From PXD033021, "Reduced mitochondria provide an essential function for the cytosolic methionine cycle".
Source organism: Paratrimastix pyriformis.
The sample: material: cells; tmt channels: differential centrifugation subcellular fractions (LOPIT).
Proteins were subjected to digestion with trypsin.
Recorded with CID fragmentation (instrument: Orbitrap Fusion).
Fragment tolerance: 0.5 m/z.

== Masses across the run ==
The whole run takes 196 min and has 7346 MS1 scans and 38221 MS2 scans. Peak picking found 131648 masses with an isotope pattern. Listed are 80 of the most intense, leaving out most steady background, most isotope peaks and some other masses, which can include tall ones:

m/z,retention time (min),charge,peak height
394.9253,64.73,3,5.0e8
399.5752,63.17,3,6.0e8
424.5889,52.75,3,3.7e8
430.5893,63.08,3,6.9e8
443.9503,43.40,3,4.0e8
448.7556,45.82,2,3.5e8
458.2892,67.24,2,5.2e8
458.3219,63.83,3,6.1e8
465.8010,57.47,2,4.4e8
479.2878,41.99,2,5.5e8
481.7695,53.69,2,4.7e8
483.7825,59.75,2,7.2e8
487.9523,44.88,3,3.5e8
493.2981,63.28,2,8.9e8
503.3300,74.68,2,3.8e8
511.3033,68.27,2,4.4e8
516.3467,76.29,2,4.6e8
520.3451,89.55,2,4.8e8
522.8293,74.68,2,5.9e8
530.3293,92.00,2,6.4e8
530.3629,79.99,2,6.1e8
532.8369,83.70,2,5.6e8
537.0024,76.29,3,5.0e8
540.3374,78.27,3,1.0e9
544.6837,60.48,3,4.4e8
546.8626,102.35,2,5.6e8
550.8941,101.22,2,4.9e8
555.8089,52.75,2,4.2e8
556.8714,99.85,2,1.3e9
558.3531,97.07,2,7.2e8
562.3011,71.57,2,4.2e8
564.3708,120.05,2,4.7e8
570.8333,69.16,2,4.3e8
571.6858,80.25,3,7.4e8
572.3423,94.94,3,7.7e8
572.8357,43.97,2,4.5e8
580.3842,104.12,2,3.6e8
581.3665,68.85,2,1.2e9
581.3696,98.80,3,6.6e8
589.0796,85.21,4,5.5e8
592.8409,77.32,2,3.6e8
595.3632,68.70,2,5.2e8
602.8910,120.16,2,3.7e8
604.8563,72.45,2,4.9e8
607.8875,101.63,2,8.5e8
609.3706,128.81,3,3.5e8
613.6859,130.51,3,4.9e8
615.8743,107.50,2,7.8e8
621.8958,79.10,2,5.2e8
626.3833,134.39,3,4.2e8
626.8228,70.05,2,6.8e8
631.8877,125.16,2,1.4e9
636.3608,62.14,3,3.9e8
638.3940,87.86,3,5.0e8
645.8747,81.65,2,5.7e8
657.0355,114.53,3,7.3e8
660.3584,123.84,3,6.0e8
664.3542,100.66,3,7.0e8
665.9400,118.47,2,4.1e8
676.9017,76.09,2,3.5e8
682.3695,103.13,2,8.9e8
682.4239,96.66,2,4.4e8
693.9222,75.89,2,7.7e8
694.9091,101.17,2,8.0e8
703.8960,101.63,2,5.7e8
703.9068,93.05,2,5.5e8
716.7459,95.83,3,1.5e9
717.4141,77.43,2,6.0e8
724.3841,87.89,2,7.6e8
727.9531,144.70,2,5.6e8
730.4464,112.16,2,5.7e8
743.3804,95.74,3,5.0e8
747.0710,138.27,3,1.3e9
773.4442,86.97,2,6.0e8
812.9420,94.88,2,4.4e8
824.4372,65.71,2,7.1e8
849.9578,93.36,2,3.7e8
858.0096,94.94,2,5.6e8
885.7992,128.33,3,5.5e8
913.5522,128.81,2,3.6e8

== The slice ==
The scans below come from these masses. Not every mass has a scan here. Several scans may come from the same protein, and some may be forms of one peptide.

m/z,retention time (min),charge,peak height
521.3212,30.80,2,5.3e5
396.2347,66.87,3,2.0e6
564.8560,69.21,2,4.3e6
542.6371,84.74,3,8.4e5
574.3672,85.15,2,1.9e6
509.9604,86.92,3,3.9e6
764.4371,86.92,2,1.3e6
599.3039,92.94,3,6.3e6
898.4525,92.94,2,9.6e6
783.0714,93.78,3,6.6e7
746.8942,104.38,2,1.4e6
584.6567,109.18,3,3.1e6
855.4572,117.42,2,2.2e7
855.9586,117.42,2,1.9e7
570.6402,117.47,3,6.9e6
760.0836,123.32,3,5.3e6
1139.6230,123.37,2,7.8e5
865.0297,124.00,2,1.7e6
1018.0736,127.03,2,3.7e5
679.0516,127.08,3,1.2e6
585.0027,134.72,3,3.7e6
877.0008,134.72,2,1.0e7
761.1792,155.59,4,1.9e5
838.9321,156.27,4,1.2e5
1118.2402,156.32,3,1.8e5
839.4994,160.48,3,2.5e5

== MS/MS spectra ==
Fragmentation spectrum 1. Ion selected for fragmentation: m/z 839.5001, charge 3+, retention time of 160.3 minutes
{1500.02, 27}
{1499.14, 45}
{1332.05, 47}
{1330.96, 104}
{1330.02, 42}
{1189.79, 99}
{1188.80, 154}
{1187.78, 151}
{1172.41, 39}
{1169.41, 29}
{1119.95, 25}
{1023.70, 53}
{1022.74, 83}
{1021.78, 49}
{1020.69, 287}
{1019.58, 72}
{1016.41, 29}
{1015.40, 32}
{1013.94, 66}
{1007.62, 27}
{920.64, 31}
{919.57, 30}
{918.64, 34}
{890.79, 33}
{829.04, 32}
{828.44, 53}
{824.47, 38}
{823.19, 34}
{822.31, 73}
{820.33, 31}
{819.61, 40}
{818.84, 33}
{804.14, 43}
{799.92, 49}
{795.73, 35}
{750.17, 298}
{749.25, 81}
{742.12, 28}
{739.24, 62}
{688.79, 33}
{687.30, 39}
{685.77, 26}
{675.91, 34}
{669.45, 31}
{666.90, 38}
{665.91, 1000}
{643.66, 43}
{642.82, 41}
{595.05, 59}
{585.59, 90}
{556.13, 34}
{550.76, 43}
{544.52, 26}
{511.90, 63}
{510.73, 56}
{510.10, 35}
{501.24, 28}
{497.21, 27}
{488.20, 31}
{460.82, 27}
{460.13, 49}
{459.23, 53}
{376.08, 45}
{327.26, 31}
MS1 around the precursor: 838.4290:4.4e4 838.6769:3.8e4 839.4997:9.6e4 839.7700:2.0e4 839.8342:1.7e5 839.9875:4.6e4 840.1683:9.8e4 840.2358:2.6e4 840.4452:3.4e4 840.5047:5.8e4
Call: (tmt)-GTAPPPPATPAPPLPPVLQSLLR
Probability: 0.90
Source protein: Peroxisomal assembly protein PEX3 (PAPYR_5495, A0ABQ8UHP2)
Annotated peaks:
{1500.02, 27} <unassigned>
{1499.14, 45} <unassigned>
{1332.05, 47} <unassigned>
{1330.96, 104} <unassigned>
{1330.02, 42} <unassigned>
{1189.79, 99} <unassigned>
{1188.80, 154} <unassigned>
{1187.78, 151} <b11>
{1172.41, 39} <unassigned>
{1169.41, 29} <unassigned>
{1119.95, 25} <unassigned>
{1023.70, 53} <y9 isotope>
{1022.74, 83} <y9>
{1021.78, 49} <unassigned>
{1020.69, 287} <y20-H2O^2>
{1019.58, 72} <b9>
{1016.41, 29} <unassigned>
{1015.40, 32} <unassigned>
{1013.94, 66} <unassigned>
{1007.62, 27} <unassigned>
{920.64, 31} <unassigned>
{919.57, 30} <unassigned>
{918.64, 34} <b8>
{890.79, 33} <unassigned>
{829.04, 32} <unassigned>
{828.44, 53} <y7>
{824.47, 38} <unassigned>
{823.19, 34} <unassigned>
{822.31, 73} <unassigned>
{820.33, 31} <unassigned>
{819.61, 40} <unassigned>
{818.84, 33} <unassigned>
{804.14, 43} <unassigned>
{799.92, 49} <y15^2>
{795.73, 35} <unassigned>
{750.17, 298} <unassigned>
{749.25, 81} <y14^2>
{742.12, 28} <unassigned>
{739.24, 62} <unassigned>
{688.79, 33} <unassigned>
{687.30, 39} <unassigned>
{685.77, 26} <unassigned>
{675.91, 34} <unassigned>
{669.45, 31} <unassigned>
{666.90, 38} <unassigned>
{665.91, 1000} <y12^2>
{643.66, 43} <unassigned>
{642.82, 41} <b12^2>
{595.05, 59} <unassigned>
{585.59, 90} <b11-H2O^2>
{556.13, 34} <unassigned>
{550.76, 43} <unassigned>
{544.52, 26} <unassigned>
{511.90, 63} <unassigned>
{510.73, 56} <unassigned>
{510.10, 35} <unassigned>
{501.24, 28} <unassigned>
{497.21, 27} <unassigned>
{488.20, 31} <y4>
{460.82, 27} <unassigned>
{460.13, 49} <unassigned>
{459.23, 53} <b3>
{376.08, 45} <unassigned>
{327.26, 31} <unassigned>

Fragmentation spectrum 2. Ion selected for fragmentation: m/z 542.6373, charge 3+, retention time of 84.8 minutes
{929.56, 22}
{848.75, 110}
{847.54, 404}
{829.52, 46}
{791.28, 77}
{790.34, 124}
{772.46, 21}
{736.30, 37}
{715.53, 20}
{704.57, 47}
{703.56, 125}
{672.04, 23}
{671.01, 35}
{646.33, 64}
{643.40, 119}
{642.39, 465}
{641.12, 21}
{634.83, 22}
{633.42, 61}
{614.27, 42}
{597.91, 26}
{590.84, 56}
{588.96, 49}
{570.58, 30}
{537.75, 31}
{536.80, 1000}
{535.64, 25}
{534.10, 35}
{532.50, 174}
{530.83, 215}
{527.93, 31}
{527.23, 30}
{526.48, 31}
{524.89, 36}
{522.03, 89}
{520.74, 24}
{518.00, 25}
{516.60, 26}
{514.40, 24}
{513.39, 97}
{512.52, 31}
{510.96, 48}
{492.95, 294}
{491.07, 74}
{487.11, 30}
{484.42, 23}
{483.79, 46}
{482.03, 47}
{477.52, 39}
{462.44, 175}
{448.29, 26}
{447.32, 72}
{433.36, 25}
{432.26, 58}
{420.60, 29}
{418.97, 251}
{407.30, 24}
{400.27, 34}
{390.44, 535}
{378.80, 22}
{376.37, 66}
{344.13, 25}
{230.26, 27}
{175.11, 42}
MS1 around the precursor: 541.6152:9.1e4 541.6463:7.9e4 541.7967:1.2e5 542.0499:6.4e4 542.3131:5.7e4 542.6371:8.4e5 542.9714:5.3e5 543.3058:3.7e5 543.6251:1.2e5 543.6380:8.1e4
Call: (tmt)-GLLEHGSGTLAWR
Probability: 0.99
Source protein: Eukaryotic translation initiation factor 3 subunit D (PAPYR_12532, A0ABQ8U1R2)
Annotated peaks:
{929.56, 22} <unassigned>
{848.75, 110} <unassigned>
{847.54, 404} <y8>
{829.52, 46} <unassigned>
{791.28, 77} <y7 isotope>
{790.34, 124} <y7>
{772.46, 21} <unassigned>
{736.30, 37} <unassigned>
{715.53, 20} <unassigned>
{704.57, 47} <y6 isotope>
{703.56, 125} <y6>
{672.04, 23} <unassigned>
{671.01, 35} <unassigned>
{646.33, 64} <y5>
{643.40, 119} <b4 isotope>
{642.39, 465} <b4>
{641.12, 21} <unassigned>
{634.83, 22} <unassigned>
{633.42, 61} <b11^2>
{614.27, 42} <unassigned>
{597.91, 26} <b10^2>
{590.84, 56} <unassigned>
{588.96, 49} <unassigned>
{570.58, 30} <unassigned>
{537.75, 31} <unassigned>
{536.80, 1000} <precursor-H2O^3>
{535.64, 25} <unassigned>
{534.10, 35} <unassigned>
{532.50, 174} <b9-H2O^2>
{530.83, 215} <unassigned>
{527.93, 31} <unassigned>
{527.23, 30} <unassigned>
{526.48, 31} <unassigned>
{524.89, 36} <unassigned>
{522.03, 89} <unassigned>
{520.74, 24} <unassigned>
{518.00, 25} <unassigned>
{516.60, 26} <unassigned>
{514.40, 24} <b3 isotope>
{513.39, 97} <b3>
{512.52, 31} <unassigned>
{510.96, 48} <unassigned>
{492.95, 294} <y9^2>
{491.07, 74} <unassigned>
{487.11, 30} <unassigned>
{484.42, 23} <unassigned>
{483.79, 46} <unassigned>
{482.03, 47} <unassigned>
{477.52, 39} <unassigned>
{462.44, 175} <b7^2>
{448.29, 26} <unassigned>
{447.32, 72} <unassigned>
{433.36, 25} <unassigned>
{432.26, 58} <y3>
{420.60, 29} <unassigned>
{418.97, 251} <b6^2>
{407.30, 24} <unassigned>
{400.27, 34} <b2>
{390.44, 535} <b5^2>
{378.80, 22} <unassigned>
{376.37, 66} <unassigned>
{344.13, 25} <unassigned>
{230.26, 27} <unassigned>
{175.11, 42} <y1>

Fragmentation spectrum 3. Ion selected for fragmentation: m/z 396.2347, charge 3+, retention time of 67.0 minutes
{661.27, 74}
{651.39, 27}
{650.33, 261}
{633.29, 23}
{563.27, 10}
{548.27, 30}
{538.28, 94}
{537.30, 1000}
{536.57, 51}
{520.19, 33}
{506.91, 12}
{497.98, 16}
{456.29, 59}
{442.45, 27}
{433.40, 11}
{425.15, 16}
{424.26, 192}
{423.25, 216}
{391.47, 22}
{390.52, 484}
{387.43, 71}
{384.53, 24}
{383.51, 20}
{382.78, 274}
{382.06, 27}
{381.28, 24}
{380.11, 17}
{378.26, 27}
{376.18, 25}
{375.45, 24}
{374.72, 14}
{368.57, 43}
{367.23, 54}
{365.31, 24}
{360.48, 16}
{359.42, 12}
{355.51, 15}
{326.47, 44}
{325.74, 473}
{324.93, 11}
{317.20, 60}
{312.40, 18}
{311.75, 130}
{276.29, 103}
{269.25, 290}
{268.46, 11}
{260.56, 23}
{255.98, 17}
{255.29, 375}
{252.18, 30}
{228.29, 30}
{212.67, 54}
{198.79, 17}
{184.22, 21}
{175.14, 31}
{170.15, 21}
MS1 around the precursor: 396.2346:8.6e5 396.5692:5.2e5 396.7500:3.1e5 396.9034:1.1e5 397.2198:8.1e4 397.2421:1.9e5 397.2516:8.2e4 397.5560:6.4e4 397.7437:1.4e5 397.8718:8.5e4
Call: (tmt)-HGLLNFTR
Probability: 0.99
Source protein: histone acetyltransferase (PAPYR_1805, A0ABQ8URD5)
Annotated peaks:
{661.27, 74} <unassigned>
{651.39, 27} <y5 isotope>
{650.33, 261} <y5>
{633.29, 23} <unassigned>
{563.27, 10} <unassigned>
{548.27, 30} <unassigned>
{538.28, 94} <y4 isotope>
{537.30, 1000} <y4>
{536.57, 51} <unassigned>
{520.19, 33} <unassigned>
{506.91, 12} <unassigned>
{497.98, 16} <unassigned>
{456.29, 59} <b6^2>
{442.45, 27} <unassigned>
{433.40, 11} <unassigned>
{425.15, 16} <unassigned>
{424.26, 192} <unassigned>
{423.25, 216} <y3>
{391.47, 22} <unassigned>
{390.52, 484} <precursor-H2O^3>
{387.43, 71} <unassigned>
{384.53, 24} <unassigned>
{383.51, 20} <unassigned>
{382.78, 274} <unassigned>
{382.06, 27} <unassigned>
{381.28, 24} <unassigned>
{380.11, 17} <unassigned>
{378.26, 27} <unassigned>
{376.18, 25} <unassigned>
{375.45, 24} <unassigned>
{374.72, 14} <unassigned>
{368.57, 43} <unassigned>
{367.23, 54} <b1>
{365.31, 24} <unassigned>
{360.48, 16} <unassigned>
{359.42, 12} <unassigned>
{355.51, 15} <unassigned>
{326.47, 44} <unassigned>
{325.74, 473} <y5^2 or b4^2>
{324.93, 11} <unassigned>
{317.20, 60} <unassigned>
{312.40, 18} <unassigned>
{311.75, 130} <unassigned>
{276.29, 103} <y2>
{269.25, 290} <y4^2 or b3^2>
{268.46, 11} <unassigned>
{260.56, 23} <unassigned>
{255.98, 17} <unassigned>
{255.29, 375} <unassigned>
{252.18, 30} <unassigned>
{228.29, 30} <unassigned>
{212.67, 54} <unassigned>
{198.79, 17} <unassigned>
{184.22, 21} <unassigned>
{175.14, 31} <y1>
{170.15, 21} <unassigned>

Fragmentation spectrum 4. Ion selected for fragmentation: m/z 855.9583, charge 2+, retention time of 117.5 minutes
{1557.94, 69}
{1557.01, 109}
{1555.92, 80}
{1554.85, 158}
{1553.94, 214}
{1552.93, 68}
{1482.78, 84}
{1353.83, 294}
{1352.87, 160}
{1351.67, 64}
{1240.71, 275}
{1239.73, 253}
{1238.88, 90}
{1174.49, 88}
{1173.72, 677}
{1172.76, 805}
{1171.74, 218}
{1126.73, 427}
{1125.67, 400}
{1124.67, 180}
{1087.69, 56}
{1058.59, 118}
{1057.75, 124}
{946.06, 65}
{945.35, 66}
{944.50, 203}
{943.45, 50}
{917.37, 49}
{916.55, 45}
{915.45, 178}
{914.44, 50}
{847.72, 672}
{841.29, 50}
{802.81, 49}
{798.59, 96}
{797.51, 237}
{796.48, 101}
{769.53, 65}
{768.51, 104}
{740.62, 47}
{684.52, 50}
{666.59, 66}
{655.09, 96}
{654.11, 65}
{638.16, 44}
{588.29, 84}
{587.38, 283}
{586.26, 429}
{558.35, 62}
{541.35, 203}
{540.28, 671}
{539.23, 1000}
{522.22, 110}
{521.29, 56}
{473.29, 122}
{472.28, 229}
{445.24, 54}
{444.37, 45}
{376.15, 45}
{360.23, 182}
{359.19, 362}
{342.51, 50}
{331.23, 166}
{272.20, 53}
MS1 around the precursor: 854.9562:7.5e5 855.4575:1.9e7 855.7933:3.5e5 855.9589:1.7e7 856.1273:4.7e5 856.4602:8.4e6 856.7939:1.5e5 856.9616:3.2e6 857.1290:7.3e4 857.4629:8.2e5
Call: (tmt)-EINPIFIDYSNR at M+1
Probability: 0.85
Close rivals: (tmt)-EIN(deam)PIFIDYSNR 0.15
Source protein: Ancient ubiquitous protein 1 (PAPYR_10514, A0ABQ8U8M9)
Annotated peaks (top candidate):
{1557.94, 69} <unassigned>
{1557.01, 109} <unassigned>
{1555.92, 80} <unassigned>
{1554.85, 158} <unassigned>
{1553.94, 214} <unassigned>
{1552.93, 68} <unassigned>
{1482.78, 84} <unassigned>
{1353.83, 294} <unassigned>
{1352.87, 160} <unassigned>
{1351.67, 64} <y11>
{1240.71, 275} <unassigned>
{1239.73, 253} <unassigned>
{1238.88, 90} <unassigned>
{1174.49, 88} <unassigned>
{1173.72, 677} <unassigned>
{1172.76, 805} <unassigned>
{1171.74, 218} <b8>
{1126.73, 427} <unassigned>
{1125.67, 400} <unassigned>
{1124.67, 180} <y9>
{1087.69, 56} <unassigned>
{1058.59, 118} <unassigned>
{1057.75, 124} <unassigned>
{946.06, 65} <unassigned>
{945.35, 66} <unassigned>
{944.50, 203} <unassigned>
{943.45, 50} <b6>
{917.37, 49} <unassigned>
{916.55, 45} <unassigned>
{915.45, 178} <unassigned>
{914.44, 50} <y7>
{847.72, 672} <unassigned>
{841.29, 50} <unassigned>
{802.81, 49} <unassigned>
{798.59, 96} <unassigned>
{797.51, 237} <unassigned>
{796.48, 101} <b5>
{769.53, 65} <unassigned>
{768.51, 104} <a5>
{740.62, 47} <unassigned>
{684.52, 50} <unassigned>
{666.59, 66} <unassigned>
{655.09, 96} <unassigned>
{654.11, 65} <unassigned>
{638.16, 44} <unassigned>
{588.29, 84} <unassigned>
{587.38, 283} <unassigned>
{586.26, 429} <b3>
{558.35, 62} <a3>
{541.35, 203} <unassigned>
{540.28, 671} <unassigned>
{539.23, 1000} <y4>
{522.22, 110} <y4-NH3>
{521.29, 56} <y4-H2O>
{473.29, 122} <unassigned>
{472.28, 229} <b2>
{445.24, 54} <unassigned>
{444.37, 45} <a2>
{376.15, 45} <y3>
{360.23, 182} <unassigned>
{359.19, 362} <b1>
{342.51, 50} <unassigned>
{331.23, 166} <a1>
{272.20, 53} <y2-NH3>

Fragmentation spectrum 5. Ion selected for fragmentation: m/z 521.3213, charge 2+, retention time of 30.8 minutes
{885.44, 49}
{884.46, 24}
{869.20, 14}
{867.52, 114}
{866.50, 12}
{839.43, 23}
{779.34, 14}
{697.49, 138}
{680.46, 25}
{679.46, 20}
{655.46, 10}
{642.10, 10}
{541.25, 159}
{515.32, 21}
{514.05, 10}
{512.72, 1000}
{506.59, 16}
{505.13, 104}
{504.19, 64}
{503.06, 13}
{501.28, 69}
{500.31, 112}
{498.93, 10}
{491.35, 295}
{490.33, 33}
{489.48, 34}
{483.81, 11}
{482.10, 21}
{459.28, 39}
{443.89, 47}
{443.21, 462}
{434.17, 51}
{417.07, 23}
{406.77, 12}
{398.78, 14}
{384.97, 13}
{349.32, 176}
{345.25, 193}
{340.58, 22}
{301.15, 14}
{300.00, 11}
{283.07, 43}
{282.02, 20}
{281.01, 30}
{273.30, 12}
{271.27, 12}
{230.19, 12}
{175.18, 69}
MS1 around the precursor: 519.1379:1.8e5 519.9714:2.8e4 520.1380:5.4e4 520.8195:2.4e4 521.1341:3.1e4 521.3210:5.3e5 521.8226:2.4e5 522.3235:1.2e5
Call: (tmt)-DRPVVAR
Probability: 0.80
Source protein: Peroxisomal assembly protein PEX3 (PAPYR_5495, A0ABQ8UHP2), if the peptide is right
Annotated peaks:
{885.44, 49} <unassigned>
{884.46, 24} <unassigned>
{869.20, 14} <unassigned>
{867.52, 114} <b6>
{866.50, 12} <unassigned>
{839.43, 23} <unassigned>
{779.34, 14} <unassigned>
{697.49, 138} <y6 or b4>
{680.46, 25} <unassigned>
{679.46, 20} <unassigned>
{655.46, 10} <unassigned>
{642.10, 10} <unassigned>
{541.25, 159} <y5>
{515.32, 21} <unassigned>
{514.05, 10} <unassigned>
{512.72, 1000} <precursor-H2O^2>
{506.59, 16} <unassigned>
{505.13, 104} <unassigned>
{504.19, 64} <unassigned>
{503.06, 13} <unassigned>
{501.28, 69} <b2>
{500.31, 112} <unassigned>
{498.93, 10} <unassigned>
{491.35, 295} <unassigned>
{490.33, 33} <unassigned>
{489.48, 34} <unassigned>
{483.81, 11} <unassigned>
{482.10, 21} <unassigned>
{459.28, 39} <unassigned>
{443.89, 47} <unassigned>
{443.21, 462} <unassigned>
{434.17, 51} <unassigned>
{417.07, 23} <unassigned>
{406.77, 12} <unassigned>
{398.78, 14} <unassigned>
{384.97, 13} <unassigned>
{349.32, 176} <y6^2 or b4^2>
{345.25, 193} <y3 or b1>
{340.58, 22} <unassigned>
{301.15, 14} <unassigned>
{300.00, 11} <unassigned>
{283.07, 43} <unassigned>
{282.02, 20} <unassigned>
{281.01, 30} <unassigned>
{273.30, 12} <unassigned>
{271.27, 12} <unassigned>
{230.19, 12} <unassigned>
{175.18, 69} <y1>

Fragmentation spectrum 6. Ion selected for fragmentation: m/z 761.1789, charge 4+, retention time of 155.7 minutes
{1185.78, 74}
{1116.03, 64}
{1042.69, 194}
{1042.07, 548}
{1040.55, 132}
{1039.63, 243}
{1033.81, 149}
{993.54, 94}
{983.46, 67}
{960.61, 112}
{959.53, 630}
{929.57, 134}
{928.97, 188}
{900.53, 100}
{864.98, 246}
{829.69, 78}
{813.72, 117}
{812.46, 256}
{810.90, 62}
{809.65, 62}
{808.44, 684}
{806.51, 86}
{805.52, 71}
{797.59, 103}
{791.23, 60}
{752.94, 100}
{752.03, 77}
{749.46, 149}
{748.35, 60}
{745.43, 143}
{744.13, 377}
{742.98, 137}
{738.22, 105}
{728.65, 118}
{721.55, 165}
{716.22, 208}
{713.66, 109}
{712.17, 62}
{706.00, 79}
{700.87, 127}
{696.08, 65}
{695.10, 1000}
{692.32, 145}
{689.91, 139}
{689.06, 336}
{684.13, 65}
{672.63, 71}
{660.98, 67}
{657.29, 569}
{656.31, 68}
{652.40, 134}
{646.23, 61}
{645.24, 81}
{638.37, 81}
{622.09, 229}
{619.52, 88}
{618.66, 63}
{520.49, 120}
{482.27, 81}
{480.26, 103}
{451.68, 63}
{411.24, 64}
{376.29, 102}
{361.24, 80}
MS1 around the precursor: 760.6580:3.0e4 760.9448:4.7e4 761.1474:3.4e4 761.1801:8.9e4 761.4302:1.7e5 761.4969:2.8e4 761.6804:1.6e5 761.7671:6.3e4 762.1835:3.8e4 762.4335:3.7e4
Call: (tmt)-VPILC(cam)FPEGALTNGEQALLLYHK(tmt)
Probability: 0.99
Source protein: Ancient ubiquitous protein 1 (PAPYR_10514, A0ABQ8U8M9)
Annotated peaks:
{1185.78, 74} <b8>
{1116.03, 64} <unassigned>
{1042.69, 194} <unassigned>
{1042.07, 548} <y17^2>
{1040.55, 132} <unassigned>
{1039.63, 243} <unassigned>
{1033.81, 149} <unassigned>
{993.54, 94} <y16^2>
{983.46, 67} <unassigned>
{960.61, 112} <b6 isotope>
{959.53, 630} <b6>
{929.57, 134} <unassigned>
{928.97, 188} <y15^2>
{900.53, 100} <y14^2>
{864.98, 246} <y13^2>
{829.69, 78} <unassigned>
{813.72, 117} <unassigned>
{812.46, 256} <b5>
{810.90, 62} <unassigned>
{809.65, 62} <unassigned>
{808.44, 684} <y12^2>
{806.51, 86} <unassigned>
{805.52, 71} <unassigned>
{797.59, 103} <y19^3>
{791.23, 60} <unassigned>
{752.94, 100} <unassigned>
{752.03, 77} <unassigned>
{749.46, 149} <unassigned>
{748.35, 60} <unassigned>
{745.43, 143} <unassigned>
{744.13, 377} <y18^3>
{742.98, 137} <unassigned>
{738.22, 105} <unassigned>
{728.65, 118} <unassigned>
{721.55, 165} <unassigned>
{716.22, 208} <unassigned>
{713.66, 109} <unassigned>
{712.17, 62} <unassigned>
{706.00, 79} <unassigned>
{700.87, 127} <y10^2>
{696.08, 65} <unassigned>
{695.10, 1000} <y17^3>
{692.32, 145} <unassigned>
{689.91, 139} <unassigned>
{689.06, 336} <unassigned>
{684.13, 65} <unassigned>
{672.63, 71} <y9^2>
{660.98, 67} <unassigned>
{657.29, 569} <unassigned>
{656.31, 68} <unassigned>
{652.40, 134} <b4>
{646.23, 61} <unassigned>
{645.24, 81} <unassigned>
{638.37, 81} <unassigned>
{622.09, 229} <unassigned>
{619.52, 88} <unassigned>
{618.66, 63} <unassigned>
{520.49, 120} <unassigned>
{482.27, 81} <unassigned>
{480.26, 103} <unassigned>
{451.68, 63} <y5^2>
{411.24, 64} <unassigned>
{376.29, 102} <y1>
{361.24, 80} <unassigned>

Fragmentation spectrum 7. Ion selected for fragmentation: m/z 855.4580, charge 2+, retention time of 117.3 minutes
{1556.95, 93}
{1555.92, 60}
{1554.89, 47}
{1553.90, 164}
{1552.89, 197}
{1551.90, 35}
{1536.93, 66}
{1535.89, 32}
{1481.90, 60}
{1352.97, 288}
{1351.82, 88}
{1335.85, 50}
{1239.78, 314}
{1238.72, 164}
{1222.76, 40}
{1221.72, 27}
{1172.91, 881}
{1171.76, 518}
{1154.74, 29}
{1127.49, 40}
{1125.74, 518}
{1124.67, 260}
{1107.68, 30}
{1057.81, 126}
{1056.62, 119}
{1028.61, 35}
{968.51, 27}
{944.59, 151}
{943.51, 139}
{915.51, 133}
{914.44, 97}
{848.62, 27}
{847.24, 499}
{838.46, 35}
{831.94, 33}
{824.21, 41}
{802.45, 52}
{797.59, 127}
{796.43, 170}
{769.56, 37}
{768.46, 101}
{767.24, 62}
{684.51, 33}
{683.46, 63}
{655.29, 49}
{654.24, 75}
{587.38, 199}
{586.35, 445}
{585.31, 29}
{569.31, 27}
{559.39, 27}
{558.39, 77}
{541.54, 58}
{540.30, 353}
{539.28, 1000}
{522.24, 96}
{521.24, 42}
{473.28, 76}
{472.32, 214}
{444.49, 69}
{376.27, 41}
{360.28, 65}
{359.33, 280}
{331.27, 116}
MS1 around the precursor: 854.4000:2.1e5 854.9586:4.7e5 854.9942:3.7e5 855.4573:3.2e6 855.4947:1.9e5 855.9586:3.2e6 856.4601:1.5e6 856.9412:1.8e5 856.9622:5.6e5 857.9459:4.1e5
Call: (tmt)-EINPIFIDYSNR
Probability: 0.99
Source protein: Ancient ubiquitous protein 1 (PAPYR_10514, A0ABQ8U8M9)
Annotated peaks:
{1556.95, 93} <unassigned>
{1555.92, 60} <unassigned>
{1554.89, 47} <unassigned>
{1553.90, 164} <unassigned>
{1552.89, 197} <unassigned>
{1551.90, 35} <unassigned>
{1536.93, 66} <unassigned>
{1535.89, 32} <b11>
{1481.90, 60} <unassigned>
{1352.97, 288} <unassigned>
{1351.82, 88} <y11>
{1335.85, 50} <unassigned>
{1239.78, 314} <unassigned>
{1238.72, 164} <y10>
{1222.76, 40} <unassigned>
{1221.72, 27} <y10-NH3>
{1172.91, 881} <unassigned>
{1171.76, 518} <b8>
{1154.74, 29} <b8-NH3>
{1127.49, 40} <unassigned>
{1125.74, 518} <unassigned>
{1124.67, 260} <y9>
{1107.68, 30} <y9-NH3>
{1057.81, 126} <unassigned>
{1056.62, 119} <b7>
{1028.61, 35} <a7>
{968.51, 27} <unassigned>
{944.59, 151} <unassigned>
{943.51, 139} <b6>
{915.51, 133} <a6>
{914.44, 97} <y7>
{848.62, 27} <unassigned>
{847.24, 499} <unassigned>
{838.46, 35} <unassigned>
{831.94, 33} <unassigned>
{824.21, 41} <unassigned>
{802.45, 52} <unassigned>
{797.59, 127} <unassigned>
{796.43, 170} <b5>
{769.56, 37} <unassigned>
{768.46, 101} <a5>
{767.24, 62} <y6>
{684.51, 33} <b4 isotope>
{683.46, 63} <b4>
{655.29, 49} <unassigned>
{654.24, 75} <y5>
{587.38, 199} <b3 isotope>
{586.35, 445} <b3>
{585.31, 29} <unassigned>
{569.31, 27} <b3-NH3>
{559.39, 27} <unassigned>
{558.39, 77} <a3>
{541.54, 58} <unassigned>
{540.30, 353} <y4 isotope>
{539.28, 1000} <y4>
{522.24, 96} <y4-NH3>
{521.24, 42} <y4-H2O>
{473.28, 76} <b2 isotope>
{472.32, 214} <b2>
{444.49, 69} <a2>
{376.27, 41} <y3>
{360.28, 65} <b1 isotope>
{359.33, 280} <b1>
{331.27, 116} <a1>

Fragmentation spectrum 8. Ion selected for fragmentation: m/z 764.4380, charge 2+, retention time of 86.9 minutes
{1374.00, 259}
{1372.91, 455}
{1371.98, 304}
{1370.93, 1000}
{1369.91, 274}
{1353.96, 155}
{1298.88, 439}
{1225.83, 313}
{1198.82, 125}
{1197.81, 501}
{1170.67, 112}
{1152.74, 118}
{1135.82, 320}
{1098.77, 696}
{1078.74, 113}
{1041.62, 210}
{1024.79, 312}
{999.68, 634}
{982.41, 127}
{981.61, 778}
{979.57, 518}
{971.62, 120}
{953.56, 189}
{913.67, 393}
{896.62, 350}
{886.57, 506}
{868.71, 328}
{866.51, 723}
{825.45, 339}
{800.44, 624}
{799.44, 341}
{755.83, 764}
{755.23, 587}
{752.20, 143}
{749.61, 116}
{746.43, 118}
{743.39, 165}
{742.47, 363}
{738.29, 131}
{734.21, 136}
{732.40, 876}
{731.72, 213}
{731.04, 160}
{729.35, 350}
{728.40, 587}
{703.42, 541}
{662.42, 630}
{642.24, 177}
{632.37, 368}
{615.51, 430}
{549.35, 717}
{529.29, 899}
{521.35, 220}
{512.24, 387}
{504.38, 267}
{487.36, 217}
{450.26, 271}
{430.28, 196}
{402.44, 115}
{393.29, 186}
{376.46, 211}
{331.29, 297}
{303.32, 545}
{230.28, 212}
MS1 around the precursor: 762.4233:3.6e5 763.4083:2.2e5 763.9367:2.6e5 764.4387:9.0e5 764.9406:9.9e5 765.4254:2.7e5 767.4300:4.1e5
Call: (tmt)-TVGQLASIPEGAR
Probability: 0.99
Source protein: Uncharacterized protein (PAPYR_6819, A0ABQ8UEF7)
Annotated peaks:
{1374.00, 259} <unassigned>
{1372.91, 455} <unassigned>
{1371.98, 304} <unassigned>
{1370.93, 1000} <unassigned>
{1369.91, 274} <unassigned>
{1353.96, 155} <b12>
{1298.88, 439} <unassigned>
{1225.83, 313} <b10>
{1198.82, 125} <y12 isotope>
{1197.81, 501} <y12>
{1170.67, 112} <unassigned>
{1152.74, 118} <unassigned>
{1135.82, 320} <unassigned>
{1098.77, 696} <y11>
{1078.74, 113} <b9-H2O>
{1041.62, 210} <y10>
{1024.79, 312} <unassigned>
{999.68, 634} <b8>
{982.41, 127} <unassigned>
{981.61, 778} <unassigned>
{979.57, 518} <unassigned>
{971.62, 120} <unassigned>
{953.56, 189} <unassigned>
{913.67, 393} <y9>
{896.62, 350} <unassigned>
{886.57, 506} <b7>
{868.71, 328} <unassigned>
{866.51, 723} <unassigned>
{825.45, 339} <unassigned>
{800.44, 624} <y8>
{799.44, 341} <b6>
{755.83, 764} <precursor-H2O^2>
{755.23, 587} <unassigned>
{752.20, 143} <unassigned>
{749.61, 116} <unassigned>
{746.43, 118} <unassigned>
{743.39, 165} <unassigned>
{742.47, 363} <unassigned>
{738.29, 131} <unassigned>
{734.21, 136} <unassigned>
{732.40, 876} <unassigned>
{731.72, 213} <unassigned>
{731.04, 160} <unassigned>
{729.35, 350} <unassigned>
{728.40, 587} <b5>
{703.42, 541} <unassigned>
{662.42, 630} <unassigned>
{642.24, 177} <y6>
{632.37, 368} <unassigned>
{615.51, 430} <b4>
{549.35, 717} <unassigned>
{529.29, 899} <y5>
{521.35, 220} <y10^2>
{512.24, 387} <unassigned>
{504.38, 267} <unassigned>
{487.36, 217} <b3>
{450.26, 271} <unassigned>
{430.28, 196} <b2>
{402.44, 115} <a2>
{393.29, 186} <unassigned>
{376.46, 211} <unassigned>
{331.29, 297} <b1>
{303.32, 545} <y3 or a1>
{230.28, 212} <unassigned>

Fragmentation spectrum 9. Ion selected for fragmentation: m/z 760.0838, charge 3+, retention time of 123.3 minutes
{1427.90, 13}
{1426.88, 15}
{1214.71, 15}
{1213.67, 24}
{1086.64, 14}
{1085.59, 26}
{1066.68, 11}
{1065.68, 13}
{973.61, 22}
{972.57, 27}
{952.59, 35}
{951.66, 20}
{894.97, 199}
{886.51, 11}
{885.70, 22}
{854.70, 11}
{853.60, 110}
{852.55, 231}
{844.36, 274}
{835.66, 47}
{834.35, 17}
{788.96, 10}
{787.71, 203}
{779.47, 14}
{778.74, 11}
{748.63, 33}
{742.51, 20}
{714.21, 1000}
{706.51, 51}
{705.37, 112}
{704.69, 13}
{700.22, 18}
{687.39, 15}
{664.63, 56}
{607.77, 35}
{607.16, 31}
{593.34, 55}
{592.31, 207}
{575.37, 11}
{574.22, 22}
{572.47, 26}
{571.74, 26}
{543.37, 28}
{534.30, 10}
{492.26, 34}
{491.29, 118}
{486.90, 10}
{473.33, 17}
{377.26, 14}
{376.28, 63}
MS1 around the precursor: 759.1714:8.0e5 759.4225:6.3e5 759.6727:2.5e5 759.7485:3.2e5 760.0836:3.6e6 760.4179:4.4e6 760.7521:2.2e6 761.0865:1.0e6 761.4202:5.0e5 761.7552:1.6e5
Call: (tmt)-ELAGNEELGANVFITDK(tmt)
Probability: 0.99
Source protein: Eukaryotic translation initiation factor 3 subunit D (PAPYR_12532, A0ABQ8U1R2)
Annotated peaks:
{1427.90, 13} <unassigned>
{1426.88, 15} <unassigned>
{1214.71, 15} <b10 isotope>
{1213.67, 24} <b10>
{1086.64, 14} <b8 isotope>
{1085.59, 26} <b8>
{1066.68, 11} <y7 isotope>
{1065.68, 13} <y7>
{973.61, 22} <unassigned>
{972.57, 27} <b7>
{952.59, 35} <unassigned>
{951.66, 20} <unassigned>
{894.97, 199} <b15^2 or y15-H2O^2>
{886.51, 11} <unassigned>
{885.70, 22} <b15-H2O^2>
{854.70, 11} <unassigned>
{853.60, 110} <y5 isotope>
{852.55, 231} <y5>
{844.36, 274} <b14^2>
{835.66, 47} <unassigned>
{834.35, 17} <unassigned>
{788.96, 10} <unassigned>
{787.71, 203} <b13^2>
{779.47, 14} <unassigned>
{778.74, 11} <unassigned>
{748.63, 33} <unassigned>
{742.51, 20} <unassigned>
{714.21, 1000} <b12^2>
{706.51, 51} <y4 isotope>
{705.37, 112} <y4>
{704.69, 13} <unassigned>
{700.22, 18} <unassigned>
{687.39, 15} <unassigned>
{664.63, 56} <b11^2>
{607.77, 35} <unassigned>
{607.16, 31} <unassigned>
{593.34, 55} <y3 isotope>
{592.31, 207} <y3>
{575.37, 11} <unassigned>
{574.22, 22} <unassigned>
{572.47, 26} <unassigned>
{571.74, 26} <b9^2>
{543.37, 28} <b3>
{534.30, 10} <unassigned>
{492.26, 34} <y2 isotope>
{491.29, 118} <y2>
{486.90, 10} <unassigned>
{473.33, 17} <unassigned>
{377.26, 14} <y1 isotope>
{376.28, 63} <y1>

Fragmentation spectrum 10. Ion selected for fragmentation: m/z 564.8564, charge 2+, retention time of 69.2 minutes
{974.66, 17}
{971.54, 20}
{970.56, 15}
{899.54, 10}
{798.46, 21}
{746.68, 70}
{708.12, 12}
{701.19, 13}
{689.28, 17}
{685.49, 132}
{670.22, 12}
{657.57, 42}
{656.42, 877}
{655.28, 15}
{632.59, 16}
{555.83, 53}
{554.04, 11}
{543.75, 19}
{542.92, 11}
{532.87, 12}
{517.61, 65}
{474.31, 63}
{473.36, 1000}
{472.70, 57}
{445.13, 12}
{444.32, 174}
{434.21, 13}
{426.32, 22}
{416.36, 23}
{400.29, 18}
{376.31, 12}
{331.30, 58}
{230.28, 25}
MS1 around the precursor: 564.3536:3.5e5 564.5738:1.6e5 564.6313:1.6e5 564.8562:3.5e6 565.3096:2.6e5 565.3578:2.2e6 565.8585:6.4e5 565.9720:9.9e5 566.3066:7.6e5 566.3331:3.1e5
Call: no peptide assigned

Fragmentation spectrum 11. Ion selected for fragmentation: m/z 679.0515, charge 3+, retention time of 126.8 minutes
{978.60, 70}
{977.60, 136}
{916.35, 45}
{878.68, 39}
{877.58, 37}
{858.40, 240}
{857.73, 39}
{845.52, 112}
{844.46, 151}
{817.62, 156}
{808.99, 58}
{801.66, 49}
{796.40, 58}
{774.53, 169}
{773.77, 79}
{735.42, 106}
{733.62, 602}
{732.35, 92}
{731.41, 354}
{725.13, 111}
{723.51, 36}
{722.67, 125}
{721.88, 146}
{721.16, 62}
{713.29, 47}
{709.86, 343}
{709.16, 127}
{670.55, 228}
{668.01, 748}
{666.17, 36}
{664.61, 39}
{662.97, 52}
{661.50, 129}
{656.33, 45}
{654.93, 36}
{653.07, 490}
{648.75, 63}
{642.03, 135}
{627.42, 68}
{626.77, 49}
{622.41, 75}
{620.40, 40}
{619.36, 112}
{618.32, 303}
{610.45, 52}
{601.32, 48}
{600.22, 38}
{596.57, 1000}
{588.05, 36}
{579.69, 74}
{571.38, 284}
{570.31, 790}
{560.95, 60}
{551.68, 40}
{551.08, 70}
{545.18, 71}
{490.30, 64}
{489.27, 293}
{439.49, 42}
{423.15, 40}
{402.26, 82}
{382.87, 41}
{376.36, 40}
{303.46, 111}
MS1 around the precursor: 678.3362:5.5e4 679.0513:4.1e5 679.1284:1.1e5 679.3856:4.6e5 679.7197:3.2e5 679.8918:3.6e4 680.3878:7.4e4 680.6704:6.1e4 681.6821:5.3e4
Call: (tmt)-GSPVPPLDQALIESVQR
Probability: 0.99
Source protein: histone acetyltransferase (PAPYR_1805, A0ABQ8URD5)
Annotated peaks:
{978.60, 70} <unassigned>
{977.60, 136} <unassigned>
{916.35, 45} <unassigned>
{878.68, 39} <unassigned>
{877.58, 37} <b7>
{858.40, 240} <unassigned>
{857.73, 39} <unassigned>
{845.52, 112} <unassigned>
{844.46, 151} <y7>
{817.62, 156} <b14^2>
{808.99, 58} <unassigned>
{801.66, 49} <unassigned>
{796.40, 58} <unassigned>
{774.53, 169} <unassigned>
{773.77, 79} <unassigned>
{735.42, 106} <unassigned>
{733.62, 602} <y13^2>
{732.35, 92} <y6 isotope>
{731.41, 354} <y6>
{725.13, 111} <unassigned>
{723.51, 36} <unassigned>
{722.67, 125} <unassigned>
{721.88, 146} <unassigned>
{721.16, 62} <unassigned>
{713.29, 47} <unassigned>
{709.86, 343} <b12^2>
{709.16, 127} <unassigned>
{670.55, 228} <unassigned>
{668.01, 748} <unassigned>
{666.17, 36} <unassigned>
{664.61, 39} <unassigned>
{662.97, 52} <unassigned>
{661.50, 129} <unassigned>
{656.33, 45} <unassigned>
{654.93, 36} <unassigned>
{653.07, 490} <b11^2>
{648.75, 63} <unassigned>
{642.03, 135} <unassigned>
{627.42, 68} <unassigned>
{626.77, 49} <unassigned>
{622.41, 75} <unassigned>
{620.40, 40} <unassigned>
{619.36, 112} <y5 isotope>
{618.32, 303} <y5>
{610.45, 52} <unassigned>
{601.32, 48} <y5-NH3>
{600.22, 38} <unassigned>
{596.57, 1000} <b10^2>
{588.05, 36} <unassigned>
{579.69, 74} <unassigned>
{571.38, 284} <b4 isotope>
{570.31, 790} <b4>
{560.95, 60} <b9^2>
{551.68, 40} <unassigned>
{551.08, 70} <unassigned>
{545.18, 71} <unassigned>
{490.30, 64} <y4 isotope>
{489.27, 293} <y4>
{439.49, 42} <unassigned>
{423.15, 40} <unassigned>
{402.26, 82} <y3>
{382.87, 41} <unassigned>
{376.36, 40} <unassigned>
{303.46, 111} <unassigned>

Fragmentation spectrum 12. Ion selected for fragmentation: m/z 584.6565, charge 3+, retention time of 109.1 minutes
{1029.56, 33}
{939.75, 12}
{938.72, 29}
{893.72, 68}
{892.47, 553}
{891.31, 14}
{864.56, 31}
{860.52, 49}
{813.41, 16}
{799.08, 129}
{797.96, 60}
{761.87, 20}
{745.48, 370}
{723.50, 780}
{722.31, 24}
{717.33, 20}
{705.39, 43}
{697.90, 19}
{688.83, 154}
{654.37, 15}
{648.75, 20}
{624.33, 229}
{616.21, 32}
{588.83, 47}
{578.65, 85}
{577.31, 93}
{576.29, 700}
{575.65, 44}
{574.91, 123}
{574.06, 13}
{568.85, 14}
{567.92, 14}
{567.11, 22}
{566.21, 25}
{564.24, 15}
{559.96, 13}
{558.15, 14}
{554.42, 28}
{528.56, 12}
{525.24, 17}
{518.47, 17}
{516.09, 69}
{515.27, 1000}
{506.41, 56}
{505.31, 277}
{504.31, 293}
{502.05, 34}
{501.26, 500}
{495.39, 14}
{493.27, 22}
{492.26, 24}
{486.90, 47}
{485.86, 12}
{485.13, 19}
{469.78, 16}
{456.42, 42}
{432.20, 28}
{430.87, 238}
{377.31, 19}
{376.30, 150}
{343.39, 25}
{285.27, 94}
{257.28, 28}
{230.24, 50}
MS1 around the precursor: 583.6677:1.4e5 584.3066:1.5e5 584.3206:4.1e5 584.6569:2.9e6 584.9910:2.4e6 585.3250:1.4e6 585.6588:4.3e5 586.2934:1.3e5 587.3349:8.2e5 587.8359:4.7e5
Call: (tmt)-LLC(cam)EFHFAEK(tmt)
Probability: 0.99
Source protein: histone acetyltransferase (PAPYR_1805, A0ABQ8URD5)
Annotated peaks:
{1029.56, 33} <b6>
{939.75, 12} <unassigned>
{938.72, 29} <unassigned>
{893.72, 68} <unassigned>
{892.47, 553} <b5>
{891.31, 14} <unassigned>
{864.56, 31} <unassigned>
{860.52, 49} <y5>
{813.41, 16} <unassigned>
{799.08, 129} <unassigned>
{797.96, 60} <unassigned>
{761.87, 20} <unassigned>
{745.48, 370} <b4>
{723.50, 780} <y4>
{722.31, 24} <unassigned>
{717.33, 20} <unassigned>
{705.39, 43} <unassigned>
{697.90, 19} <unassigned>
{688.83, 154} <b9^2>
{654.37, 15} <unassigned>
{648.75, 20} <y8^2>
{624.33, 229} <b8^2>
{616.21, 32} <unassigned>
{588.83, 47} <b7^2>
{578.65, 85} <precursor-H2O^3>
{577.31, 93} <y3 isotope>
{576.29, 700} <y3>
{575.65, 44} <unassigned>
{574.91, 123} <unassigned>
{574.06, 13} <unassigned>
{568.85, 14} <unassigned>
{567.92, 14} <unassigned>
{567.11, 22} <unassigned>
{566.21, 25} <unassigned>
{564.24, 15} <unassigned>
{559.96, 13} <unassigned>
{558.15, 14} <unassigned>
{554.42, 28} <unassigned>
{528.56, 12} <unassigned>
{525.24, 17} <unassigned>
{518.47, 17} <unassigned>
{516.09, 69} <unassigned>
{515.27, 1000} <b6^2>
{506.41, 56} <unassigned>
{505.31, 277} <y2>
{504.31, 293} <y6^2>
{502.05, 34} <unassigned>
{501.26, 500} <unassigned>
{495.39, 14} <unassigned>
{493.27, 22} <unassigned>
{492.26, 24} <unassigned>
{486.90, 47} <unassigned>
{485.86, 12} <unassigned>
{485.13, 19} <unassigned>
{469.78, 16} <unassigned>
{456.42, 42} <b2>
{432.20, 28} <unassigned>
{430.87, 238} <y5^2>
{377.31, 19} <y1 isotope>
{376.30, 150} <y1>
{343.39, 25} <b1>
{285.27, 94} <unassigned>
{257.28, 28} <unassigned>
{230.24, 50} <unassigned>

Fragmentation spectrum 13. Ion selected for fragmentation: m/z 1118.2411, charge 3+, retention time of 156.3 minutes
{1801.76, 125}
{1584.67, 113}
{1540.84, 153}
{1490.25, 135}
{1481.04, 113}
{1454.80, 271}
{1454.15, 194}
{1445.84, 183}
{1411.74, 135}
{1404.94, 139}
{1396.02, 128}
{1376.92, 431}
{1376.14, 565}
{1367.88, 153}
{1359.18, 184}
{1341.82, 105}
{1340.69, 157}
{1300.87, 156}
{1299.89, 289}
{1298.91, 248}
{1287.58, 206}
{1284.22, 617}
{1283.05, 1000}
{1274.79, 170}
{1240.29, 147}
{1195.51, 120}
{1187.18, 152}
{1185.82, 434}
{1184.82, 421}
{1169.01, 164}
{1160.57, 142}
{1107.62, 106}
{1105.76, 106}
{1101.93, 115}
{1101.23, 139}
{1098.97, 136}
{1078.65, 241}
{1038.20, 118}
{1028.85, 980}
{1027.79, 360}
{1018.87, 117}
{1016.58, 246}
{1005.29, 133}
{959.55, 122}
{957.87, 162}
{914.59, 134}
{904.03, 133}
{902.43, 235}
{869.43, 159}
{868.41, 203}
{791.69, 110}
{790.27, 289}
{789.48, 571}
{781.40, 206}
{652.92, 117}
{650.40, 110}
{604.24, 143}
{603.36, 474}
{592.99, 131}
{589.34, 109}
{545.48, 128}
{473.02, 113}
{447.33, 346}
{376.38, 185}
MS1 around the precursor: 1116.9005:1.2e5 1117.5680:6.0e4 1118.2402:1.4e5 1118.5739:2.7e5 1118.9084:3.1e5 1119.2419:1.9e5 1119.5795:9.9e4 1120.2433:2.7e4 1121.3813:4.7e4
Call: (tmt)-GTETYSPLDFAQQC(cam)NINPANLWGVAK(tmt)
Probability: 0.99
Source protein: Eukaryotic translation initiation factor 3 subunit D (PAPYR_12532, A0ABQ8U1R2)
Annotated peaks:
{1801.76, 125} <unassigned>
{1584.67, 113} <unassigned>
{1540.84, 153} <unassigned>
{1490.25, 135} <unassigned>
{1481.04, 113} <unassigned>
{1454.80, 271} <unassigned>
{1454.15, 194} <b24^2>
{1445.84, 183} <unassigned>
{1411.74, 135} <b11 or y11>
{1404.94, 139} <unassigned>
{1396.02, 128} <unassigned>
{1376.92, 431} <unassigned>
{1376.14, 565} <b22^2>
{1367.88, 153} <unassigned>
{1359.18, 184} <y22-H2O^2>
{1341.82, 105} <b10 isotope>
{1340.69, 157} <b10>
{1300.87, 156} <unassigned>
{1299.89, 289} <unassigned>
{1298.91, 248} <unassigned>
{1287.58, 206} <unassigned>
{1284.22, 617} <unassigned>
{1283.05, 1000} <b21^2>
{1274.79, 170} <unassigned>
{1240.29, 147} <unassigned>
{1195.51, 120} <unassigned>
{1187.18, 152} <unassigned>
{1185.82, 434} <y19-H2O^2>
{1184.82, 421} <y9>
{1169.01, 164} <b19^2>
{1160.57, 142} <unassigned>
{1107.62, 106} <unassigned>
{1105.76, 106} <unassigned>
{1101.93, 115} <unassigned>
{1101.23, 139} <unassigned>
{1098.97, 136} <unassigned>
{1078.65, 241} <b8>
{1038.20, 118} <unassigned>
{1028.85, 980} <unassigned>
{1027.79, 360} <b16^2>
{1018.87, 117} <unassigned>
{1016.58, 246} <y7>
{1005.29, 133} <unassigned>
{959.55, 122} <unassigned>
{957.87, 162} <unassigned>
{914.59, 134} <b14^2>
{904.03, 133} <unassigned>
{902.43, 235} <y6>
{869.43, 159} <unassigned>
{868.41, 203} <b6>
{791.69, 110} <unassigned>
{790.27, 289} <unassigned>
{789.48, 571} <y5>
{781.40, 206} <b5>
{652.92, 117} <unassigned>
{650.40, 110} <unassigned>
{604.24, 143} <y4 isotope>
{603.36, 474} <y4>
{592.99, 131} <y9^2>
{589.34, 109} <unassigned>
{545.48, 128} <unassigned>
{473.02, 113} <unassigned>
{447.33, 346} <y2>
{376.38, 185} <y1>

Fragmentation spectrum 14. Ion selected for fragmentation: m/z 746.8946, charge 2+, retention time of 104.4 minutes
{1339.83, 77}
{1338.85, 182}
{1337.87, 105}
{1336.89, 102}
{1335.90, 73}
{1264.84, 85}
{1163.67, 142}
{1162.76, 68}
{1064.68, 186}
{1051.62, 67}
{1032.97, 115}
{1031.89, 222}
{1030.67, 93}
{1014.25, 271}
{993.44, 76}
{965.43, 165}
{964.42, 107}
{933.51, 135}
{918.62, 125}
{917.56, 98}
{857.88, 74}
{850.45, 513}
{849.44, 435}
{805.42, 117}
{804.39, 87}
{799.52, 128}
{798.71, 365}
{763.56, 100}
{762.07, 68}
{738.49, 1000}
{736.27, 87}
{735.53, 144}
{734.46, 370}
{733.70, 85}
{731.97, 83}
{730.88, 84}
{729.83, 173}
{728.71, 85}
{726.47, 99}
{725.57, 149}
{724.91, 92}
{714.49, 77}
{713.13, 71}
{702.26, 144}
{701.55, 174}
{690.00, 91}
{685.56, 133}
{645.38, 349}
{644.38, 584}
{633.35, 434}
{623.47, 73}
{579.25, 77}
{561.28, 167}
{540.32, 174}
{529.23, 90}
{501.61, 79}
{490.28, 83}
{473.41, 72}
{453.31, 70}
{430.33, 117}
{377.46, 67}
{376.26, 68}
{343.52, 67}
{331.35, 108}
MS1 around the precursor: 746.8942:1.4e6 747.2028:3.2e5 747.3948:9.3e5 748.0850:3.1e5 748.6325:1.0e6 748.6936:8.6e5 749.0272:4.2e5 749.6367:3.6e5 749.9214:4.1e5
Call: (tmt)-TVVDC(cam)LLC(cam)QR
Probability: 0.99
Source protein: histone acetyltransferase (PAPYR_1805, A0ABQ8URD5)
Annotated peaks:
{1339.83, 77} <unassigned>
{1338.85, 182} <unassigned>
{1337.87, 105} <unassigned>
{1336.89, 102} <unassigned>
{1335.90, 73} <unassigned>
{1264.84, 85} <unassigned>
{1163.67, 142} <unassigned>
{1162.76, 68} <unassigned>
{1064.68, 186} <unassigned>
{1051.62, 67} <unassigned>
{1032.97, 115} <unassigned>
{1031.89, 222} <unassigned>
{1030.67, 93} <b7>
{1014.25, 271} <unassigned>
{993.44, 76} <unassigned>
{965.43, 165} <unassigned>
{964.42, 107} <y7>
{933.51, 135} <unassigned>
{918.62, 125} <unassigned>
{917.56, 98} <b6>
{857.88, 74} <unassigned>
{850.45, 513} <unassigned>
{849.44, 435} <y6>
{805.42, 117} <unassigned>
{804.39, 87} <b5>
{799.52, 128} <unassigned>
{798.71, 365} <unassigned>
{763.56, 100} <unassigned>
{762.07, 68} <unassigned>
{738.49, 1000} <unassigned>
{736.27, 87} <unassigned>
{735.53, 144} <unassigned>
{734.46, 370} <unassigned>
{733.70, 85} <unassigned>
{731.97, 83} <unassigned>
{730.88, 84} <unassigned>
{729.83, 173} <unassigned>
{728.71, 85} <unassigned>
{726.47, 99} <unassigned>
{725.57, 149} <unassigned>
{724.91, 92} <unassigned>
{714.49, 77} <unassigned>
{713.13, 71} <unassigned>
{702.26, 144} <unassigned>
{701.55, 174} <unassigned>
{690.00, 91} <unassigned>
{685.56, 133} <unassigned>
{645.38, 349} <unassigned>
{644.38, 584} <b4>
{633.35, 434} <unassigned>
{623.47, 73} <unassigned>
{579.25, 77} <unassigned>
{561.28, 167} <unassigned>
{540.32, 174} <unassigned>
{529.23, 90} <b3>
{501.61, 79} <a3>
{490.28, 83} <unassigned>
{473.41, 72} <unassigned>
{453.31, 70} <unassigned>
{430.33, 117} <b2>
{377.46, 67} <unassigned>
{376.26, 68} <unassigned>
{343.52, 67} <unassigned>
{331.35, 108} <b1>

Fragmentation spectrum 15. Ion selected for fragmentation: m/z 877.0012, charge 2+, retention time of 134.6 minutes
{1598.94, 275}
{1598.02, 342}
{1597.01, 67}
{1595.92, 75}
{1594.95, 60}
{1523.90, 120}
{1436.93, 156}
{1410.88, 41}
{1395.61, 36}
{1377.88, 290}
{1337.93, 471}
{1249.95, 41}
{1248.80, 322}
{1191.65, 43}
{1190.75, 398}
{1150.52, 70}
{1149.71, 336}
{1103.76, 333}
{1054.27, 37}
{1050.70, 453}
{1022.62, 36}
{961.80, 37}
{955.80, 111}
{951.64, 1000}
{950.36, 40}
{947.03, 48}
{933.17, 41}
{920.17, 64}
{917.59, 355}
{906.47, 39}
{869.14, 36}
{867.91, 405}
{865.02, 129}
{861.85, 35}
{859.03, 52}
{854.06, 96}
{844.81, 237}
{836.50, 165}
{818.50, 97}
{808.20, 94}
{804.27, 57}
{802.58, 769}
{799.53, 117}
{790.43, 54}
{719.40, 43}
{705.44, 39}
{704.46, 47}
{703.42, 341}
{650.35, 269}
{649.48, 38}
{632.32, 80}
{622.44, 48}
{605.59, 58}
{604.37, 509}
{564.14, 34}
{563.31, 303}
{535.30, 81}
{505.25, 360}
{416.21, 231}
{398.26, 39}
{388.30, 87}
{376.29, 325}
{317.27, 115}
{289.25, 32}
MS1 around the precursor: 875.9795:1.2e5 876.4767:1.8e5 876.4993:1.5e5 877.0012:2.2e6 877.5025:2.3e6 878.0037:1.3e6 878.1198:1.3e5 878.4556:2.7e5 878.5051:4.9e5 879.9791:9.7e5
Call: (tmt)-SVFSWDVVVEK(tmt)
Probability: 0.99
Source protein: Eukaryotic translation initiation factor 3 subunit D (PAPYR_12532, A0ABQ8U1R2)
Annotated peaks:
{1598.94, 275} <unassigned>
{1598.02, 342} <unassigned>
{1597.01, 67} <unassigned>
{1595.92, 75} <unassigned>
{1594.95, 60} <unassigned>
{1523.90, 120} <unassigned>
{1436.93, 156} <y10>
{1410.88, 41} <unassigned>
{1395.61, 36} <unassigned>
{1377.88, 290} <b10>
{1337.93, 471} <y9>
{1249.95, 41} <b9 isotope>
{1248.80, 322} <b9>
{1191.65, 43} <y8 isotope>
{1190.75, 398} <y8>
{1150.52, 70} <b8 isotope>
{1149.71, 336} <b8>
{1103.76, 333} <y7>
{1054.27, 37} <unassigned>
{1050.70, 453} <b7>
{1022.62, 36} <a7>
{961.80, 37} <unassigned>
{955.80, 111} <unassigned>
{951.64, 1000} <b6>
{950.36, 40} <unassigned>
{947.03, 48} <unassigned>
{933.17, 41} <unassigned>
{920.17, 64} <unassigned>
{917.59, 355} <y6>
{906.47, 39} <unassigned>
{869.14, 36} <unassigned>
{867.91, 405} <precursor-H2O^2>
{865.02, 129} <unassigned>
{861.85, 35} <unassigned>
{859.03, 52} <unassigned>
{854.06, 96} <unassigned>
{844.81, 237} <unassigned>
{836.50, 165} <b5>
{818.50, 97} <b5-H2O>
{808.20, 94} <unassigned>
{804.27, 57} <unassigned>
{802.58, 769} <y5>
{799.53, 117} <unassigned>
{790.43, 54} <unassigned>
{719.40, 43} <unassigned>
{705.44, 39} <unassigned>
{704.46, 47} <y4 isotope>
{703.42, 341} <y4>
{650.35, 269} <b4>
{649.48, 38} <unassigned>
{632.32, 80} <b4-H2O>
{622.44, 48} <a4>
{605.59, 58} <unassigned>
{604.37, 509} <y3>
{564.14, 34} <b3 isotope>
{563.31, 303} <b3>
{535.30, 81} <a3>
{505.25, 360} <y2>
{416.21, 231} <b2>
{398.26, 39} <b2-H2O>
{388.30, 87} <a2>
{376.29, 325} <y1>
{317.27, 115} <b1>
{289.25, 32} <a1>

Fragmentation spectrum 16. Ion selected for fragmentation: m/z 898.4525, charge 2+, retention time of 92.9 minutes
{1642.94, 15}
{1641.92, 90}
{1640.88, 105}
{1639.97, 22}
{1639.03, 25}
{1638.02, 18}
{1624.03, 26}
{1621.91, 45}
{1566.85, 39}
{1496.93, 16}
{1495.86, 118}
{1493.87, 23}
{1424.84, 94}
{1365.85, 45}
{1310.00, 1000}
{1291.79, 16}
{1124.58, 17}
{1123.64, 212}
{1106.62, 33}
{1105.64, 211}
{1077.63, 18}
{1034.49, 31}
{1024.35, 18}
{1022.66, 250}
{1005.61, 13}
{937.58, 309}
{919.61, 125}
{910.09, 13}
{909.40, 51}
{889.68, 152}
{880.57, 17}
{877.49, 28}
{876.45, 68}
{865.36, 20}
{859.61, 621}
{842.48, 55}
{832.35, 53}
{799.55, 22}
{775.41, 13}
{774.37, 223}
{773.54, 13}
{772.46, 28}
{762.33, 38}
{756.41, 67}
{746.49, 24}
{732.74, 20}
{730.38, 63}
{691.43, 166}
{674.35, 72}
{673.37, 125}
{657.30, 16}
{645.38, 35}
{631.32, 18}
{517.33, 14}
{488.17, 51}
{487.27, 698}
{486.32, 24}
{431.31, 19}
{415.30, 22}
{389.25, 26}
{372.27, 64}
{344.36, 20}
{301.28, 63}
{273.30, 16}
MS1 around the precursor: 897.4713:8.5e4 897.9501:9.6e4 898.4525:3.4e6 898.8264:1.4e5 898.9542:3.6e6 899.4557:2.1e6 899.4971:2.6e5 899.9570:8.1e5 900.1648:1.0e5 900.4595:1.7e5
Call: (tmt)-AADWTYPAPYQQR
Probability: 0.99
Source protein: Eukaryotic translation initiation factor 3 subunit D (PAPYR_12532, A0ABQ8U1R2)
Annotated peaks:
{1642.94, 15} <unassigned>
{1641.92, 90} <unassigned>
{1640.88, 105} <unassigned>
{1639.97, 22} <unassigned>
{1639.03, 25} <unassigned>
{1638.02, 18} <unassigned>
{1624.03, 26} <unassigned>
{1621.91, 45} <b12>
{1566.85, 39} <unassigned>
{1496.93, 16} <y12 isotope>
{1495.86, 118} <y12>
{1493.87, 23} <b11>
{1424.84, 94} <y11>
{1365.85, 45} <b10>
{1310.00, 1000} <y10>
{1291.79, 16} <unassigned>
{1124.58, 17} <y9 isotope>
{1123.64, 212} <y9>
{1106.62, 33} <unassigned>
{1105.64, 211} <b8>
{1077.63, 18} <unassigned>
{1034.49, 31} <b7>
{1024.35, 18} <unassigned>
{1022.66, 250} <y8>
{1005.61, 13} <unassigned>
{937.58, 309} <b6>
{919.61, 125} <b6-H2O>
{910.09, 13} <unassigned>
{909.40, 51} <unassigned>
{889.68, 152} <precursor-H2O^2>
{880.57, 17} <unassigned>
{877.49, 28} <unassigned>
{876.45, 68} <unassigned>
{865.36, 20} <unassigned>
{859.61, 621} <y7>
{842.48, 55} <y7-NH3>
{832.35, 53} <unassigned>
{799.55, 22} <unassigned>
{775.41, 13} <b5 isotope>
{774.37, 223} <b5>
{773.54, 13} <unassigned>
{772.46, 28} <unassigned>
{762.33, 38} <y6>
{756.41, 67} <b5-H2O>
{746.49, 24} <a5>
{732.74, 20} <unassigned>
{730.38, 63} <unassigned>
{691.43, 166} <y5>
{674.35, 72} <unassigned>
{673.37, 125} <b4>
{657.30, 16} <unassigned>
{645.38, 35} <a4>
{631.32, 18} <unassigned>
{517.33, 14} <unassigned>
{488.17, 51} <b3 isotope>
{487.27, 698} <b3>
{486.32, 24} <unassigned>
{431.31, 19} <y3>
{415.30, 22} <unassigned>
{389.25, 26} <unassigned>
{372.27, 64} <b2>
{344.36, 20} <a2>
{301.28, 63} <b1>
{273.30, 16} <unassigned>

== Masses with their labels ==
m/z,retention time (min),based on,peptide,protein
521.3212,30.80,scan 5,(tmt)-DRPVVAR (uncertain),"Peroxisomal assembly protein PEX3 (A0ABQ8UHP2), if the peptide is right"
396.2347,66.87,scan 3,(tmt)-HGLLNFTR,histone acetyltransferase (A0ABQ8URD5)
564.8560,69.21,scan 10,unassigned,-
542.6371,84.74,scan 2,(tmt)-GLLEHGSGTLAWR,Eukaryotic translation initiation factor 3 subunit D (A0ABQ8U1R2)
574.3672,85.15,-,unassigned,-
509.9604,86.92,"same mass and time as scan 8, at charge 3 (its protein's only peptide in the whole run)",(tmt)-TVGQLASIPEGAR,Uncharacterized protein (A0ABQ8UEF7) (rests on one peptide)
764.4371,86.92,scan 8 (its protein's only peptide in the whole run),(tmt)-TVGQLASIPEGAR,Uncharacterized protein (A0ABQ8UEF7) (rests on one peptide)
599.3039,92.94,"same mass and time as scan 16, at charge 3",(tmt)-AADWTYPAPYQQR,Eukaryotic translation initiation factor 3 subunit D (A0ABQ8U1R2)
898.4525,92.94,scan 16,(tmt)-AADWTYPAPYQQR,Eukaryotic translation initiation factor 3 subunit D (A0ABQ8U1R2)
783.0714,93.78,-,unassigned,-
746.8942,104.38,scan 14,(tmt)-TVVDC(cam)LLC(cam)QR,histone acetyltransferase (A0ABQ8URD5)
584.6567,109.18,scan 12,(tmt)-LLC(cam)EFHFAEK(tmt),histone acetyltransferase (A0ABQ8URD5)
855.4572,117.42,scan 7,(tmt)-EINPIFIDYSNR,Ancient ubiquitous protein 1 (A0ABQ8U8M9)
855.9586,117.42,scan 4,(tmt)-EINPIFIDYSNR at M+1,Ancient ubiquitous protein 1 (A0ABQ8U8M9)
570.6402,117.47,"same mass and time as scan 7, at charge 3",(tmt)-EINPIFIDYSNR,Ancient ubiquitous protein 1 (A0ABQ8U8M9)
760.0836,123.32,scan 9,(tmt)-ELAGNEELGANVFITDK(tmt),Eukaryotic translation initiation factor 3 subunit D (A0ABQ8U1R2)
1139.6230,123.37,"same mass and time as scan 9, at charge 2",(tmt)-ELAGNEELGANVFITDK(tmt),Eukaryotic translation initiation factor 3 subunit D (A0ABQ8U1R2)
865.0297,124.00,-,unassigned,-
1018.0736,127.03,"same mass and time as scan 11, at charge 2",(tmt)-GSPVPPLDQALIESVQR,histone acetyltransferase (A0ABQ8URD5)
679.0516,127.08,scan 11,(tmt)-GSPVPPLDQALIESVQR,histone acetyltransferase (A0ABQ8URD5)
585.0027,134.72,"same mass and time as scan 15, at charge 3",(tmt)-SVFSWDVVVEK(tmt),Eukaryotic translation initiation factor 3 subunit D (A0ABQ8U1R2)
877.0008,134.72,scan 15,(tmt)-SVFSWDVVVEK(tmt),Eukaryotic translation initiation factor 3 subunit D (A0ABQ8U1R2)
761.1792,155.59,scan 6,(tmt)-VPILC(cam)FPEGALTNGEQALLLYHK(tmt),Ancient ubiquitous protein 1 (A0ABQ8U8M9)
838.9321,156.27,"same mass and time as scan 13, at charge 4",(tmt)-GTETYSPLDFAQQC(cam)NINPANLWGVAK(tmt),Eukaryotic translation initiation factor 3 subunit D (A0ABQ8U1R2)
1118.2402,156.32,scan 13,(tmt)-GTETYSPLDFAQQC(cam)NINPANLWGVAK(tmt),Eukaryotic translation initiation factor 3 subunit D (A0ABQ8U1R2)
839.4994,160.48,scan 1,(tmt)-GTAPPPPATPAPPLPPVLQSLLR,Peroxisomal assembly protein PEX3 (A0ABQ8UHP2)

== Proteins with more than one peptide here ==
- Scans 2, 9, 13, 15 and 16: 5 peptides of Eukaryotic translation initiation factor 3 subunit D (PAPYR_12532, A0ABQ8U1R2). These scans cover residues 66-78, 230-246, 257-267, 384-396 and 452-477 of its 531 residues.
- Scans 3, 11, 12 and 14: 4 peptides of histone acetyltransferase (PAPYR_1805, A0ABQ8URD5). These scans cover residues 62-71 and 286-320 of its 406 residues.
- Scans 4, 6 and 7: 2 peptides of Ancient ubiquitous protein 1 (PAPYR_10514, A0ABQ8U8M9). These scans cover residues 141-152 and 170-192 of its 350 residues.